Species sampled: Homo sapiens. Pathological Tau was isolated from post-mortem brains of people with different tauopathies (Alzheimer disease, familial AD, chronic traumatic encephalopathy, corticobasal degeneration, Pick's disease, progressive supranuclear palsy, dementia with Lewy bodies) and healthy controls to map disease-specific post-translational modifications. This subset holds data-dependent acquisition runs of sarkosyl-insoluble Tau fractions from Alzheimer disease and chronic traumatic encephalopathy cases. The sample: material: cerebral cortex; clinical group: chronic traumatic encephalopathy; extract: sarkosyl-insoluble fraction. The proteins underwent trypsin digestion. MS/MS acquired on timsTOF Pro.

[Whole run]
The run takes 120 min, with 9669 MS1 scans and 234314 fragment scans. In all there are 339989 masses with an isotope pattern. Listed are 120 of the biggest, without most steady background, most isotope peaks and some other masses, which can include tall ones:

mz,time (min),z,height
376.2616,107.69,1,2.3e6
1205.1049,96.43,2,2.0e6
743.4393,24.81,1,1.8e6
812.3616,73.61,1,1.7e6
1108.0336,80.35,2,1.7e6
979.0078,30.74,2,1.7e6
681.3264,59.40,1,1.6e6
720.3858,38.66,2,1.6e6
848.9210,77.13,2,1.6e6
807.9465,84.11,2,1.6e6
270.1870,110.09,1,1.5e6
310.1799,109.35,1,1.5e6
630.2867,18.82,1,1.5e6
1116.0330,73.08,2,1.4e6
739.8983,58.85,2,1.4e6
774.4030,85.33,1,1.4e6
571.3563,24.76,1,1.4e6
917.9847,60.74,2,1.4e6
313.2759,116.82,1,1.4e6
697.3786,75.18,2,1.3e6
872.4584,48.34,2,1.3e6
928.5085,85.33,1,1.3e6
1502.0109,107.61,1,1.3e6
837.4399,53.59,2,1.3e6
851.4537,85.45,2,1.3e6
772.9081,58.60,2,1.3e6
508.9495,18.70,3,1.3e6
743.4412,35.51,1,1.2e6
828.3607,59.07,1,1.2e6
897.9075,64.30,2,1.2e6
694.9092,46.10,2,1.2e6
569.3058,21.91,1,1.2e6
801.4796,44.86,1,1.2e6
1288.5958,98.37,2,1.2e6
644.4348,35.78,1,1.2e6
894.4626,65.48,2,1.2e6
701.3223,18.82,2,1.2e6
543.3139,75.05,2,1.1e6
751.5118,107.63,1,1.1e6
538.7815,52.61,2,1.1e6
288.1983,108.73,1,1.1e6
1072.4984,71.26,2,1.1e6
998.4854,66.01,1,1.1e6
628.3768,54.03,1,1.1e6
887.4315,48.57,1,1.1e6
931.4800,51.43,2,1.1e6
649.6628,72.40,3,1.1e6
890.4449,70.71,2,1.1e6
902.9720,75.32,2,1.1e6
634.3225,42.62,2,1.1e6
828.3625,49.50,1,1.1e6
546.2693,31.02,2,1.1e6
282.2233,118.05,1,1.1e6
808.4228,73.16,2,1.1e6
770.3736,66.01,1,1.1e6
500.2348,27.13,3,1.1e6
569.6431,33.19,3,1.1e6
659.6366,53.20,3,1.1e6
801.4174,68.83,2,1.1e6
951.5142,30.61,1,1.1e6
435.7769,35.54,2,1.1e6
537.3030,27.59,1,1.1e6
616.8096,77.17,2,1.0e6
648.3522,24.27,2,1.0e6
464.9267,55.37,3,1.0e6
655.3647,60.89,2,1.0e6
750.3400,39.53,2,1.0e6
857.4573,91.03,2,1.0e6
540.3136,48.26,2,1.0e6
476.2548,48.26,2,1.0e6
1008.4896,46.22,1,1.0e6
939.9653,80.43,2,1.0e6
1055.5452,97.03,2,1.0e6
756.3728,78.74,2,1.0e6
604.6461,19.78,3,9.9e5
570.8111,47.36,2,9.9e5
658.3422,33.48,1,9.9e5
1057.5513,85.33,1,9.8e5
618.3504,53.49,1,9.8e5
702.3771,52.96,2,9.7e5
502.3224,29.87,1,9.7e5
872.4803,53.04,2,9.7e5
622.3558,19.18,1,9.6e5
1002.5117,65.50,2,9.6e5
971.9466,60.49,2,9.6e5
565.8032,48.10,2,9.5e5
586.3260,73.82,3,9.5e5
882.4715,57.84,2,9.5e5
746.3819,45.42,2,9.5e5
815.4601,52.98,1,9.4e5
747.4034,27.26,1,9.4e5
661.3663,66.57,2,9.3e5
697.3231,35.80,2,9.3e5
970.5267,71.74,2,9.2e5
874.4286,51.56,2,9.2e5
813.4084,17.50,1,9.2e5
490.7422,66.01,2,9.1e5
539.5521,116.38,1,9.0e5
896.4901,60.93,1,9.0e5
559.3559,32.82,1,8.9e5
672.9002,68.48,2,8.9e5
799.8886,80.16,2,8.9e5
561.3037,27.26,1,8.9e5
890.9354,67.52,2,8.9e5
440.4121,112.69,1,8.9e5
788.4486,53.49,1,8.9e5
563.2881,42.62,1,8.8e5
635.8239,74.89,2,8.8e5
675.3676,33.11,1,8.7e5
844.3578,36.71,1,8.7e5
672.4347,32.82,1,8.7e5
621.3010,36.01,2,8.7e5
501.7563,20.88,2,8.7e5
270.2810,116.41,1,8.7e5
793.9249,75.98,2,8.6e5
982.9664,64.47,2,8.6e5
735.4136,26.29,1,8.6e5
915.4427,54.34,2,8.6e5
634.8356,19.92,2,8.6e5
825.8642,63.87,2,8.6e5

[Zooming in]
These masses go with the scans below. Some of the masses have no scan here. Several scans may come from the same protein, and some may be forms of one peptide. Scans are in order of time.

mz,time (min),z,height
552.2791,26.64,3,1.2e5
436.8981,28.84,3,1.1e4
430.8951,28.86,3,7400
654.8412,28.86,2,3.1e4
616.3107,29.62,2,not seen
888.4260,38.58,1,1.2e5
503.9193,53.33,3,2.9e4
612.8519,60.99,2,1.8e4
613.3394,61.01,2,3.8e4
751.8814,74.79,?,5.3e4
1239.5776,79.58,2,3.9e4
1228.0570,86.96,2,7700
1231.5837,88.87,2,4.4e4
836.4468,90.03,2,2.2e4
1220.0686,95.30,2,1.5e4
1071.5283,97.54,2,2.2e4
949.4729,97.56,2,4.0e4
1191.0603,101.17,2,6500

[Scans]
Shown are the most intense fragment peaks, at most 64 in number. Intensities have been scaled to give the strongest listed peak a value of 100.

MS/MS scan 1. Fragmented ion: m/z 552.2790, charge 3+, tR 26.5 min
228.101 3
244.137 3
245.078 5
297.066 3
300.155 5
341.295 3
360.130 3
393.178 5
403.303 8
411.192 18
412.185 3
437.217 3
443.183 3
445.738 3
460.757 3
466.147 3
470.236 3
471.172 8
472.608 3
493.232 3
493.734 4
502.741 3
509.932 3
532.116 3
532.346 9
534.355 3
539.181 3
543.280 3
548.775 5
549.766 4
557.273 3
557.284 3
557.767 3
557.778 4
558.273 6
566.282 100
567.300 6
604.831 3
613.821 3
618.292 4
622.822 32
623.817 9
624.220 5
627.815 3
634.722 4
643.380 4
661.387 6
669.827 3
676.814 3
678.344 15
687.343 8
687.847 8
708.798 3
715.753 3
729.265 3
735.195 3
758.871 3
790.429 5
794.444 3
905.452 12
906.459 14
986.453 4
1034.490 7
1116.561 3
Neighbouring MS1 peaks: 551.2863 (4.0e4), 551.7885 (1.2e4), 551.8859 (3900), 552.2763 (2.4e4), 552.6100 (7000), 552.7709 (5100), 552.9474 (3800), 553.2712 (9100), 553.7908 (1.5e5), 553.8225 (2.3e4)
Labelled peaks:
403.303 y3
532.346 y4
661.387 y5
790.429 y6
905.452 y7
1034.490 y8
566.282 y9++
622.822 y10++
678.344 y11++
300.155 b3
411.192 b4
643.380 y5-H2O
557.273 y9-H2O++
557.767 y9-NH3++
613.821 y10-H2O++
669.827 y11-NH3++
393.178 b4-H2O
245.078 int ED
471.172 int PEDE
557.778 y9-H2O++ isotope
906.459 y7 isotope
Best match: EGLE(-h2o)LPEDEEEKKK
Match probability: 80%
Alternatives: E(-h2o)GLELPEDEEEKKK, probability 10%
Protein: Heat shock protein HSP 90-beta (HSP90AB1, P08238) (or a close relative)

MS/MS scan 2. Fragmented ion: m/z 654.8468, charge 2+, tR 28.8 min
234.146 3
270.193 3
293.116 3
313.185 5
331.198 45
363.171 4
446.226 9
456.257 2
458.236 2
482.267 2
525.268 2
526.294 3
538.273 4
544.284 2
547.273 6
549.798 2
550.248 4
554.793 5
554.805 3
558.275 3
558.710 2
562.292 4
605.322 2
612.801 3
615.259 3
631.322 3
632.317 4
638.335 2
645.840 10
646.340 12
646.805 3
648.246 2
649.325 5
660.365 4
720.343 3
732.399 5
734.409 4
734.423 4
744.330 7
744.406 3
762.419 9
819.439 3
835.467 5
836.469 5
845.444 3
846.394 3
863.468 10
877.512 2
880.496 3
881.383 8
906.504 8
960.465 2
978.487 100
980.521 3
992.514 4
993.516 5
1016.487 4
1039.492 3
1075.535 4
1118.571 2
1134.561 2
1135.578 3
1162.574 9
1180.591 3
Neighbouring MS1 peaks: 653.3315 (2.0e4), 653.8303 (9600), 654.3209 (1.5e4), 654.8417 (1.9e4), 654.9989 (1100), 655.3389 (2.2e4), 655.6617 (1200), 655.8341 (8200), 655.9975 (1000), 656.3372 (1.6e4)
Labelled peaks:
234.146 y2
331.198 y3
446.226 y4
547.273 y5
660.365 y6
1039.492 y9
270.193 b2
562.292 b4
649.325 b5
762.419 b6
863.468 b7
978.487 b8
1075.535 b9
538.273 b9++
1162.574 b10
313.185 y3-H2O
544.284 b4-H2O
631.322 b5-H2O
744.406 b6-H2O
845.444 b7-H2O
960.465 b8-H2O
734.423 a6
835.467 a7
645.840 parent-H2O++
646.340 parent-NH3++
293.116 int YE
Best match: IRYESLTDPSK
Match probability: 99%
Protein: Heat shock protein HSP 90-beta (HSP90AB1, P08238) (or a close relative)

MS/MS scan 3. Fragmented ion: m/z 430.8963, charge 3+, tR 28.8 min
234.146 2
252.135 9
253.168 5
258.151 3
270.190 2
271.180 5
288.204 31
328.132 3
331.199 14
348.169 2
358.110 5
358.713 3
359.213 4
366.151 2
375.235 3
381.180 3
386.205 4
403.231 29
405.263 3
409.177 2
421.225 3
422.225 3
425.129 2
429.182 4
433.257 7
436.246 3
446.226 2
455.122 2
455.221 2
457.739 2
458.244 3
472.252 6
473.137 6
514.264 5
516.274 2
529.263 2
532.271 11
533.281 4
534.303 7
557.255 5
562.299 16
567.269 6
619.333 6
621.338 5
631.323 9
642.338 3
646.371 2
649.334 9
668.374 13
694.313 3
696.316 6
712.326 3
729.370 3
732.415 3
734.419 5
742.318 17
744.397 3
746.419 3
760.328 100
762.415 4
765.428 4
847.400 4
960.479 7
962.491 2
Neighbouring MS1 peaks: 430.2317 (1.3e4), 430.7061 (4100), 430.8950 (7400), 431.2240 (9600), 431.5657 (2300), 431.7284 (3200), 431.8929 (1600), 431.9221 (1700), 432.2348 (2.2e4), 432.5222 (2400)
Compared with scan 2, the neutral mass is about 18.01 Da lighter. Shared peaks include scan 2's b2, b4, b5, b6, y2, y3 and y4. Moved by the same mass: that scan's b8 to 960.479, y5 to 529.263.
Labelled peaks:
234.146 y2
331.199 y3
446.226 y4
529.263 y5
729.370 y7
270.190 b2
433.257 b3
562.299 b4
649.334 b5
762.415 b6
960.479 b8
253.168 b2-NH3
631.323 b5-H2O
744.397 b6-H2O
405.263 a3
534.303 a4
621.338 a5
734.419 a6
Best match: IRYESLT(-h2o)DPSK
Match probability: 85%
Alternatives: none of these, probability 15%
Protein: Heat shock protein HSP 90-beta (HSP90AB1, P08238) (or a close relative)

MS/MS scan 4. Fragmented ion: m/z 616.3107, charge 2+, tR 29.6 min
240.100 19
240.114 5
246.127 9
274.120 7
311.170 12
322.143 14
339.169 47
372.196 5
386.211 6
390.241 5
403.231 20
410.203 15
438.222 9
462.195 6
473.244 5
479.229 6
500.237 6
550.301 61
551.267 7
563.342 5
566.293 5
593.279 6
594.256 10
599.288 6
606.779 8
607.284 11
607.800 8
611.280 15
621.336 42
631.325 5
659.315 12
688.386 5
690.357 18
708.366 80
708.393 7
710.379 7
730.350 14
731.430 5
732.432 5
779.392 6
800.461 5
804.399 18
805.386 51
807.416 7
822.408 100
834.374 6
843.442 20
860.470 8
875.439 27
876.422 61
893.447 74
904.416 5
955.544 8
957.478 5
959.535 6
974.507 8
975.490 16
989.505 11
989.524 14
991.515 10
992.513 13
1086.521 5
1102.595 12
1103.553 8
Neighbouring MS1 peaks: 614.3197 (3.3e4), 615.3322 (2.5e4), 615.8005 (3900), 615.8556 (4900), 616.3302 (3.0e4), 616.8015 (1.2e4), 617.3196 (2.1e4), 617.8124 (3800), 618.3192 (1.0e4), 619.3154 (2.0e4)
Labelled peaks:
403.231 y3
550.301 y4
621.336 y5
311.170 y5++
708.366 y6
822.408 y7
893.447 y8
992.513 y9
240.100 b2
339.169 b3
410.203 b4
611.280 b6
386.211 y3-NH3
690.357 y6-H2O
804.399 y7-H2O
805.386 y7-NH3
875.439 y8-H2O
876.422 y8-NH3
438.222 y8-H2O++
974.507 y9-H2O
975.490 y9-NH3
1103.553 y10-NH3
322.143 b3-NH3
593.279 b6-H2O
594.256 b6-NH3
607.800 parent-NH3++
Best match: (pyro)-EQVANSAFVER
Match probability: 75%
Alternatives: none of these, probability 25%
Protein: Heat shock protein HSP 90-beta (HSP90AB1, P08238) (or a close relative), if the peptide is right

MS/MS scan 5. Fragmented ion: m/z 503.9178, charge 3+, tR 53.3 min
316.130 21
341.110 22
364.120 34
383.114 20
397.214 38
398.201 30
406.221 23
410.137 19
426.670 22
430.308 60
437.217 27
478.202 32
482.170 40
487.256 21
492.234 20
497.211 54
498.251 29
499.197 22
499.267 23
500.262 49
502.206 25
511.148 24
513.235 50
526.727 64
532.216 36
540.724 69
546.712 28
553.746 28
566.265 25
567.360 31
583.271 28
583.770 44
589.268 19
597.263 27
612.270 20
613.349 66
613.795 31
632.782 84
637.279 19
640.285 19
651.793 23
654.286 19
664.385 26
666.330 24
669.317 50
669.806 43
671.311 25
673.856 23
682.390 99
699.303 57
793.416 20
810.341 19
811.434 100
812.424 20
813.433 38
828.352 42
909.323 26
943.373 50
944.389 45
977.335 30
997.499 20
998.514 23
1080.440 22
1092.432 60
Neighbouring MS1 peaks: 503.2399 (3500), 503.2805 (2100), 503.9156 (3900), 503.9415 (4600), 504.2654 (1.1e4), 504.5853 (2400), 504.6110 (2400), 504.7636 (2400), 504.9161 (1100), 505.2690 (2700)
Labelled peaks:
430.308 y4
567.360 y5
682.390 y6
811.434 y7
406.221 y7++
997.499 y8
499.267 y8++
613.795 y10++
398.201 b4
513.235 b5
699.303 b6
828.352 b7
943.373 b8
1080.440 b9
540.724 b9++
597.263 b10++
632.782 b11++
664.385 y6-H2O
793.416 y7-H2O
397.214 y7-H2O++
810.341 b7-H2O
532.216 b9-NH3++
671.311 a6
316.130 int WE
437.217 int DHLA
499.197 int T(-h2o)NDW
Best match: SLT(-h2o)NDWEDHLAVK
Match probability: 50%
Alternatives: S(-h2o)LTNDWEDHLAVK, probability 35%; none of these, probability 15%
Protein: Heat shock protein HSP 90-beta (HSP90AB1, P08238) (or a close relative)

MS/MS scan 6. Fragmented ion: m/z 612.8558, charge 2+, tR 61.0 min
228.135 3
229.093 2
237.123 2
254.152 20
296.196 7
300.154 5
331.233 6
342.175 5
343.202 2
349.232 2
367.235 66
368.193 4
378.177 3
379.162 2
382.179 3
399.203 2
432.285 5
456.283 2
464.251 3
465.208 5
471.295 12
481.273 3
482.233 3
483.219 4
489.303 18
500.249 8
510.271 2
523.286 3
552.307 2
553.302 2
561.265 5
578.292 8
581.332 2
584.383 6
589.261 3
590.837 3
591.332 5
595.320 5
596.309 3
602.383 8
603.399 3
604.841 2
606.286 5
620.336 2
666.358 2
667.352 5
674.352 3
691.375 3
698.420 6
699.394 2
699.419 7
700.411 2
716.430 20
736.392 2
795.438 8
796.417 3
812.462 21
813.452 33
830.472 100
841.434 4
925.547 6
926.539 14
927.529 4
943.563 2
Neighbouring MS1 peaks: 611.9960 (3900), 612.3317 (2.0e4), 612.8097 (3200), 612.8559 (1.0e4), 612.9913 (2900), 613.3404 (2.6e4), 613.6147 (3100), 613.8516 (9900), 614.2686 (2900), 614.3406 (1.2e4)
Labelled peaks: none made
Best match: no reliable match

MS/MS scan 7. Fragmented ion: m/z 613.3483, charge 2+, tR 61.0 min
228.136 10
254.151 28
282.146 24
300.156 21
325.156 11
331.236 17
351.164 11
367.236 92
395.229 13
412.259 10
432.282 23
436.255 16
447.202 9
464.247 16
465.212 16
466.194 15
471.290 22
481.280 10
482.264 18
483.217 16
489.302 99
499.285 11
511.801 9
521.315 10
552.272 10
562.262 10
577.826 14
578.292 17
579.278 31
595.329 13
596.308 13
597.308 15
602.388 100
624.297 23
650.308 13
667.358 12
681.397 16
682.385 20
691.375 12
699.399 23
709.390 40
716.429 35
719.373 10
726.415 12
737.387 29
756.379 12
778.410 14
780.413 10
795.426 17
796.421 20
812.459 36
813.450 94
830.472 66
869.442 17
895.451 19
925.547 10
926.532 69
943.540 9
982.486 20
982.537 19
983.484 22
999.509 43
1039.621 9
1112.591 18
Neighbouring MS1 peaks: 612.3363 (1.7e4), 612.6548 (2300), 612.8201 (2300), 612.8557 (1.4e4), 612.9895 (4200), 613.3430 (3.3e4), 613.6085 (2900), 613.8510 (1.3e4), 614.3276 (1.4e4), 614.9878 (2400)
Labelled peaks:
331.236 y3
432.282 y4
489.302 y5
602.388 y6
716.429 y7
813.450 y8
926.532 y9
1039.621 y10
577.826 y11++
300.156 b3
624.297 b6
737.387 b7
895.451 b9
471.290 y5-H2O
699.399 y7-NH3
795.426 y8-H2O
796.421 y8-NH3
511.801 y10-NH3++
282.146 b3-H2O
395.229 b4-H2O
719.373 b7-H2O
596.308 a6
709.390 a7
228.136 int NL
Best match: ADLIN(-nh3)NLGTIAK
Match probability: 50%
Alternatives: ADLINN(-nh3)LGTIAK, probability 25%; none of these, probability 25%
Protein: Heat shock protein HSP 90-beta (HSP90AB1, P08238) (or a close relative), if the peptide is right

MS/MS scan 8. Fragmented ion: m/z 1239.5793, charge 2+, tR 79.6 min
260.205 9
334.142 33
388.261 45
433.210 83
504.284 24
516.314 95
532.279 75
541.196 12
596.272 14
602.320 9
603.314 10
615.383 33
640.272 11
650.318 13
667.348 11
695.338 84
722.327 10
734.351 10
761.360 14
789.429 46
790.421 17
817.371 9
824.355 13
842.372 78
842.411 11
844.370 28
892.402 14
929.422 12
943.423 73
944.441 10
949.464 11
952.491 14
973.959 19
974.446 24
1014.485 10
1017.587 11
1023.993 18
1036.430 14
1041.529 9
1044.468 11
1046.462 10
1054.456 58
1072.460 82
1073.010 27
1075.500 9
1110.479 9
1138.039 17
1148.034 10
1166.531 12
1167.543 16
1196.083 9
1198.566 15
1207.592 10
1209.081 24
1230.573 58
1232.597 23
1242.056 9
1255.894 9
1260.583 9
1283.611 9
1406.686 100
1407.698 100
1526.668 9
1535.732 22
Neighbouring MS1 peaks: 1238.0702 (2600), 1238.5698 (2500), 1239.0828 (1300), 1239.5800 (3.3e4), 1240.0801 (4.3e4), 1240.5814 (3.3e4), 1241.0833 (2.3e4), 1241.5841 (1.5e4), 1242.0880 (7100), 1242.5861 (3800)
Labelled peaks:
388.261 y3
516.314 y4
615.383 y5
789.429 y6
952.491 y7
1406.686 y11
1535.732 y12
892.402 y14++
973.959 y15++
1073.010 y17++
334.142 b3
433.210 b4
532.279 b5
695.338 b6
842.372 b7
943.423 b8
1072.460 b9
1526.668 b13
1014.485 y16-H2O++
824.355 b7-H2O
1054.456 b9-H2O
504.284 a5
667.348 a6
1044.468 a9
1230.573 parent-H2O++
541.196 int YM(ox)TE
1407.698 y11 isotope
Best match: GFEVVYM(ox)TEPIDEYC(pam)VQQLK
Match probability: 99%
Protein: Heat shock protein HSP 90-beta (HSP90AB1, P08238) (or a close relative)

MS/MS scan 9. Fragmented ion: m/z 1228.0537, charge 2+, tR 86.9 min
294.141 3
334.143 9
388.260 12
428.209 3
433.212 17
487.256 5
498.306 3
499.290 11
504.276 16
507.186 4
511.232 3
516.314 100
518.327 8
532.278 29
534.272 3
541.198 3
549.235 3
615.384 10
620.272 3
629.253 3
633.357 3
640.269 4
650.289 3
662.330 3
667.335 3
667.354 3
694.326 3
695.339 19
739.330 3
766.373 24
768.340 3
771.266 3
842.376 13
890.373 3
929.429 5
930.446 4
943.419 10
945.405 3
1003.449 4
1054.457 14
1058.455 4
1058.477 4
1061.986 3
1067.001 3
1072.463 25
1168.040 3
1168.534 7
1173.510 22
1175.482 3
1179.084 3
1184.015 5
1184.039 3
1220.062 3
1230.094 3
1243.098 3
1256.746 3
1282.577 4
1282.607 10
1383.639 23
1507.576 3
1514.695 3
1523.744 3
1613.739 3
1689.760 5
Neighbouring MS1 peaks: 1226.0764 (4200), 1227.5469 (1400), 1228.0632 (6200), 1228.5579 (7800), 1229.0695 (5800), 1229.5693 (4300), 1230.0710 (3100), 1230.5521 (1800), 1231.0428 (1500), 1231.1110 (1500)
Relative to scan 8, the neutral mass is about 23.05 Da lighter. The peaks in common include that scan's b5, b6, b7, b8, b9, y3, y4 and y5. Moved by the same mass: scan 8's y6 to 766.373, y7 to 929.429, y11 to 1383.639.
Labelled peaks:
388.260 y3
516.314 y4
615.384 y5
766.373 y6
929.429 y7
1058.477 y8
1173.510 y9
1383.639 y11
1613.739 y13
334.143 b3
433.212 b4
532.278 b5
695.339 b6
842.376 b7
943.419 b8
1072.463 b9
1282.607 b11
1689.760 b14
498.306 y4-H2O
499.290 y4-NH3
1003.449 y16-NH3++
1054.457 b9-H2O
507.186 int C(triox)VQQ
541.198 int YM(ox)TE
Best match: GFEVVYM(ox)TEPIDEYC(triox)VQQLK
Match probability: 90%
Protein: Heat shock protein HSP 90-beta (HSP90AB1, P08238) (or a close relative)

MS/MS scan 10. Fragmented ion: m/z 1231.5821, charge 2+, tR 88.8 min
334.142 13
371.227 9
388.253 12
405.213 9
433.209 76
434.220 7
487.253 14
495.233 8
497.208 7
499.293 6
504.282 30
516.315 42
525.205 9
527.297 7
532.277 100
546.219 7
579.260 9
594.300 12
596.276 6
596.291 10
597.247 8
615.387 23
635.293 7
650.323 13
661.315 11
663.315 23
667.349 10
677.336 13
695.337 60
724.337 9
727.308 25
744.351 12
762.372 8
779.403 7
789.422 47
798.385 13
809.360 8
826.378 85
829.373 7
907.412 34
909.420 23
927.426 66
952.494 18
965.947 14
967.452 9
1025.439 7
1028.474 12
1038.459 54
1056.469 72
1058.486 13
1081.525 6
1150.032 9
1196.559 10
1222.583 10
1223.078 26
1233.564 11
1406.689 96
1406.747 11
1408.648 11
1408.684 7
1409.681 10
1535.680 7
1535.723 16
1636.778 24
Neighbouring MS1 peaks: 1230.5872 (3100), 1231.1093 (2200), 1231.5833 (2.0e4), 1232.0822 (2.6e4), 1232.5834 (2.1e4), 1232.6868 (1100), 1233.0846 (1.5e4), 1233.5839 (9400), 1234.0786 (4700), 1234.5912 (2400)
Relative to scan 8, the neutral mass is about 15.99 Da lighter. Recurring here: scan 8's b6, y3, y4, y5, y6, y7, y11 and y12. Shifted by that mass, divided by the ion's charge: that scan's b7 to 826.378, b8 to 927.426, b9 to 1056.469, y15++ to 965.947.
Labelled peaks:
388.253 y3
516.315 y4
615.387 y5
789.422 y6
952.494 y7
1081.525 y8
1196.559 y9
1406.689 y11
1535.723 y12
1636.778 y13
965.947 y15++
334.142 b3
433.209 b4
532.277 b5
695.337 b6
826.378 b7
927.426 b8
1056.469 b9
371.227 y3-NH3
499.293 y4-NH3
677.336 b6-H2O
909.420 b8-H2O
1038.459 b9-H2O
405.213 a4
504.282 a5
798.385 a7
1028.474 a9
1222.583 parent-H2O++
1223.078 parent-NH3++
Best match: GFEVVYMTEPIDEYC(pam)VQQLK
Match probability: 99%
Protein: Heat shock protein HSP 90-beta (HSP90AB1, P08238) (or a close relative)

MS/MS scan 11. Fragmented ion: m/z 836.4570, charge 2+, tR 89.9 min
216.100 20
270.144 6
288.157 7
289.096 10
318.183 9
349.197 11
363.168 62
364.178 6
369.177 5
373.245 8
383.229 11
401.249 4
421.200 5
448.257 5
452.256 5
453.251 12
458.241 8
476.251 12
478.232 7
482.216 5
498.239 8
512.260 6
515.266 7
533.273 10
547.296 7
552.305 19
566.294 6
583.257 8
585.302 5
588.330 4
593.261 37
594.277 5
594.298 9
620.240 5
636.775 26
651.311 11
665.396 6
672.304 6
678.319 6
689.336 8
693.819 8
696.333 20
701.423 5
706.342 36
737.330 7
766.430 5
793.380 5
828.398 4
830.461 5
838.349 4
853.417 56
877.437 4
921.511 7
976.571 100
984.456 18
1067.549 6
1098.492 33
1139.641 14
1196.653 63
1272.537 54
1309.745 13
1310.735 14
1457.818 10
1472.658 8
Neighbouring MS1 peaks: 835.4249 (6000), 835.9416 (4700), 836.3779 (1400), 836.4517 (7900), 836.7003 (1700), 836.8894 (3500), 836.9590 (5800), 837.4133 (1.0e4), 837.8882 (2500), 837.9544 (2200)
Labelled peaks:
552.305 y4
665.396 y5
766.430 y6
976.571 y8
1139.641 y9
1196.653 y10
1309.745 y11
216.100 b2
363.168 b3
476.251 b4
533.273 b5
696.333 b6
793.380 b7
458.241 b4-H2O
515.266 b5-H2O
678.319 b6-H2O
448.257 a4
318.183 int FIG
701.423 int PITLYL
Best match: SQFIGYPITLYLEK
Match probability: 50%
Alternatives: SQFLGYPITLYLEK, probability 50%
Protein: Heat shock protein HSP 90-beta (HSP90AB1, P08238) (or a close relative)

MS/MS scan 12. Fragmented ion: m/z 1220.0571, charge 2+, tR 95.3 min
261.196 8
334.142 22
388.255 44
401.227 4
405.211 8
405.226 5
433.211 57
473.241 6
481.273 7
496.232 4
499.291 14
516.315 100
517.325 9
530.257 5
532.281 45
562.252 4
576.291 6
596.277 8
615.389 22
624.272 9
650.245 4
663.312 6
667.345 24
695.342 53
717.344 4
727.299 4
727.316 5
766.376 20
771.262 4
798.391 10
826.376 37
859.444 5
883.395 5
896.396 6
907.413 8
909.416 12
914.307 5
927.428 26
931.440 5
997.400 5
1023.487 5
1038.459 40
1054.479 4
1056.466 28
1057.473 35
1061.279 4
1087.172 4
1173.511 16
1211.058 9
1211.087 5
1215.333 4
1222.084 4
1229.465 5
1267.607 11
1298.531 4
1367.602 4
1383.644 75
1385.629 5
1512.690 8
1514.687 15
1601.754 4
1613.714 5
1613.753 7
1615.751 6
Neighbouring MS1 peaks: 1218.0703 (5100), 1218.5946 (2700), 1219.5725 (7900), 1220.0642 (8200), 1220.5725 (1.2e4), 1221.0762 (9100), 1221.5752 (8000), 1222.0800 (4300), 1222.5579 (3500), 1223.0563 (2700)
Relative to scan 9, the neutral mass is about 15.99 Da lighter. Recurring here: that scan's b6, y3, y4, y5, y6, y9, y11 and y13. Shifted by that mass: that scan's b7 to 826.376, b8 to 927.428, b9 to 1056.466.
Labelled peaks:
388.255 y3
516.315 y4
615.389 y5
766.376 y6
1173.511 y9
1383.644 y11
1512.690 y12
1613.753 y13
334.142 b3
433.211 b4
532.281 b5
695.342 b6
826.376 b7
927.428 b8
1056.466 b9
499.291 y4-NH3
909.416 b8-H2O
1038.459 b9-H2O
405.211 a4
667.345 a6
798.391 a7
1211.058 parent-H2O++
1057.473 b9 isotope
Best match: GFEVVYMTEPIDEYC(triox)VQQLK
Match probability: 90%
Protein: Heat shock protein HSP 90-beta (HSP90AB1, P08238) (or a close relative)

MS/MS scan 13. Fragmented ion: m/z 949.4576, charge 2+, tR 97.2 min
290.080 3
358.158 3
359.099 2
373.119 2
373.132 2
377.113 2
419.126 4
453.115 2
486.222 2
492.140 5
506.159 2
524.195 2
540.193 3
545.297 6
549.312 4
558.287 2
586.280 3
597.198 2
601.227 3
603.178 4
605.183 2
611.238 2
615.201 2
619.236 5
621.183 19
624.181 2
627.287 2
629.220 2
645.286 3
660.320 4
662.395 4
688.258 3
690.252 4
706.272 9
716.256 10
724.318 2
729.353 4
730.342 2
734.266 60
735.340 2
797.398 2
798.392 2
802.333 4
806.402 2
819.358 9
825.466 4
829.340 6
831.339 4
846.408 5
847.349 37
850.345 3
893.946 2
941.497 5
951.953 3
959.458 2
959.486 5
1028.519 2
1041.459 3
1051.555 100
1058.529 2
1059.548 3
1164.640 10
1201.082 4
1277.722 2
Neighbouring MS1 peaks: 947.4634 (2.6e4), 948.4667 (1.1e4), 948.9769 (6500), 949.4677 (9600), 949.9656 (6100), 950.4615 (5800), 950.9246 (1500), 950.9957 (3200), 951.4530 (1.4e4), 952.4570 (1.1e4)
Labelled peaks:
549.312 y4
662.395 y5
825.466 y6
1051.555 y8
1164.640 y9
1277.722 y10
377.113 b3
492.140 b4
621.183 b5
734.266 b6
847.349 b7
359.099 b3-H2O
716.256 b6-H2O
829.340 b7-H2O
706.272 a6
819.358 a7
290.080 int C(pam)D
358.158 int DEL
Best match: DSC(pam)DELIPEYLNFIR
Match probability: 99%
Protein: Heat shock protein HSP 90-beta (HSP90AB1, P08238)

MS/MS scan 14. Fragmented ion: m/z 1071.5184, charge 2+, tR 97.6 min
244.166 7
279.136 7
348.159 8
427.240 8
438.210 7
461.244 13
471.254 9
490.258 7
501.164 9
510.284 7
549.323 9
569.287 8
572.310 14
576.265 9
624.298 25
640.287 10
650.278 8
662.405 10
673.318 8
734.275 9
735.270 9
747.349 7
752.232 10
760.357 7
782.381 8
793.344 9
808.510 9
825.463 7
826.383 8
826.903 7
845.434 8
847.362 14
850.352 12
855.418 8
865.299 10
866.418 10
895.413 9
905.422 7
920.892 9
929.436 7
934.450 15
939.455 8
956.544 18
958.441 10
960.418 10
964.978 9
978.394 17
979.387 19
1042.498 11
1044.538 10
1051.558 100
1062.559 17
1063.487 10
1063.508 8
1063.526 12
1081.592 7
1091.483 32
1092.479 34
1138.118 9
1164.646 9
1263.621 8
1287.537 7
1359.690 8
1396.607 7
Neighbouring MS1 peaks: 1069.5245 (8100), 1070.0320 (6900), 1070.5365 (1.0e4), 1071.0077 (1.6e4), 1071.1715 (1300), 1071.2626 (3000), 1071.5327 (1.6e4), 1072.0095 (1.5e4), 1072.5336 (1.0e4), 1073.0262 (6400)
Compared with scan 13, the neutral mass is about 244.12 Da heavier. The two peak together, so the shorter may have broken off the longer in the ion source. Recurring here: scan 13's y4, y5, y6, y8 and y9. Moved by the same mass: scan 13's b5 to 865.299 (b7 here), b6 to 978.394 (b8 here), b7 to 1091.483 (b9 here).
Labelled peaks:
549.323 y4
662.405 y5
825.463 y6
1051.558 y8
1164.646 y9
865.299 b7
978.394 b8
1091.483 b9
1063.487 a9
1092.479 b9 isotope
Best match: IMDSC(pam)DELIPEYLNFIR
Match probability: 90%
Protein: Heat shock protein HSP 90-beta (HSP90AB1, P08238)

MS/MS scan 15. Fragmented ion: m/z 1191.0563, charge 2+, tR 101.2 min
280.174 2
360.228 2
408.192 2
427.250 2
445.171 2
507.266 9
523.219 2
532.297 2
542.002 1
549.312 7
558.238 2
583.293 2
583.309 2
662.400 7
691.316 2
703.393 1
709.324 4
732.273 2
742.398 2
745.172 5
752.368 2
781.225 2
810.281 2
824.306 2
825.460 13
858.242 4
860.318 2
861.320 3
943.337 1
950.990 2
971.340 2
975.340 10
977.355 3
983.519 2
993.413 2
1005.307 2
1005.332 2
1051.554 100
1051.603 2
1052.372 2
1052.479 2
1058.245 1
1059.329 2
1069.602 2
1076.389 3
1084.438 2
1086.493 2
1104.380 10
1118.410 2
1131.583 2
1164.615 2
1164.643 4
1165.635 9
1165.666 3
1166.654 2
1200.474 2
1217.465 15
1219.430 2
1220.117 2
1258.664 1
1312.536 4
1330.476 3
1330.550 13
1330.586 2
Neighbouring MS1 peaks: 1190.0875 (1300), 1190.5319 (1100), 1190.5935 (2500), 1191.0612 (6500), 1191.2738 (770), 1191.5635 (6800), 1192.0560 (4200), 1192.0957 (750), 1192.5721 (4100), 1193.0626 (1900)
Compared with scan 14, the neutral mass is about 239.08 Da heavier. The peaks in common include that scan's y4, y5, y6, y8 and y9. Moved by the same mass: that scan's b7 to 1104.380 (b9 here), b8 to 1217.465 (b10 here), b9 to 1330.550 (b11 here).
Labelled peaks:
549.312 y4
662.400 y5
825.460 y6
1051.554 y8
1164.643 y9
360.228 b3
507.266 b4
709.324 b6
860.318 b7
975.340 b8
1104.380 b9
1217.465 b10
1330.550 b11
691.316 b6-H2O
1312.536 b11-H2O
1076.389 a9
408.192 int FIM(ox)
523.219 int FIM(ox)D
Best match: VFIM(ox)DSC(triox)DELIPEYLNFIR
Match probability: 90%
Protein: Heat shock protein HSP 90-beta (HSP90AB1, P08238)

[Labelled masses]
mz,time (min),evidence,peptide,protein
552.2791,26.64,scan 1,EGLE(-h2o)LPEDEEEKKK (site uncertain),HSP90AB1 (or a close relative)
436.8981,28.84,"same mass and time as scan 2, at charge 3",IRYESLTDPSK,HSP90AB1 (or a close relative)
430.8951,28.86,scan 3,IRYESLT(-h2o)DPSK,HSP90AB1 (or a close relative)
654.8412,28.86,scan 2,IRYESLTDPSK,HSP90AB1 (or a close relative)
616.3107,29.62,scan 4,(pyro)-EQVANSAFVER (uncertain),"HSP90AB1 (or a close relative), if the peptide is right"
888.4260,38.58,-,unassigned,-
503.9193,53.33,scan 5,SLT(-h2o)NDWEDHLAVK (site uncertain),HSP90AB1 (or a close relative)
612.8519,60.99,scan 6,unassigned,-
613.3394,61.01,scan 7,ADLIN(-nh3)NLGTIAK (only a guess),"HSP90AB1 (or a close relative), if the peptide is right"
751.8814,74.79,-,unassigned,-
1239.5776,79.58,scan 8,GFEVVYM(ox)TEPIDEYC(pam)VQQLK,HSP90AB1 (or a close relative)
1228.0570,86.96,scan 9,GFEVVYM(ox)TEPIDEYC(triox)VQQLK,HSP90AB1 (or a close relative)
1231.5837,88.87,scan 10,GFEVVYMTEPIDEYC(pam)VQQLK,HSP90AB1 (or a close relative)
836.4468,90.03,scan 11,SQFIGYPITLYLEK (I or L uncertain),HSP90AB1 (or a close relative)
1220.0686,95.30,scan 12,GFEVVYMTEPIDEYC(triox)VQQLK,HSP90AB1 (or a close relative)
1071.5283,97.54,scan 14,IMDSC(pam)DELIPEYLNFIR,HSP90AB1
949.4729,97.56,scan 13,DSC(pam)DELIPEYLNFIR,HSP90AB1
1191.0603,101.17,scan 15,VFIM(ox)DSC(triox)DELIPEYLNFIR,HSP90AB1

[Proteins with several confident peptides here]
- Scans 1, 2, 3, 5, 8, 9, 10, 11, 12, 13, 14 and 15: 8 peptides of Heat shock protein HSP 90-beta (HSP90AB1, P08238). These scans cover residues 54-64, 206-219, 307-319, 360-378, 507-526 and 539-552 of its 724 residues. 5 of the peptides could also come from a close relative. Scans 4 and 7 may belong here too.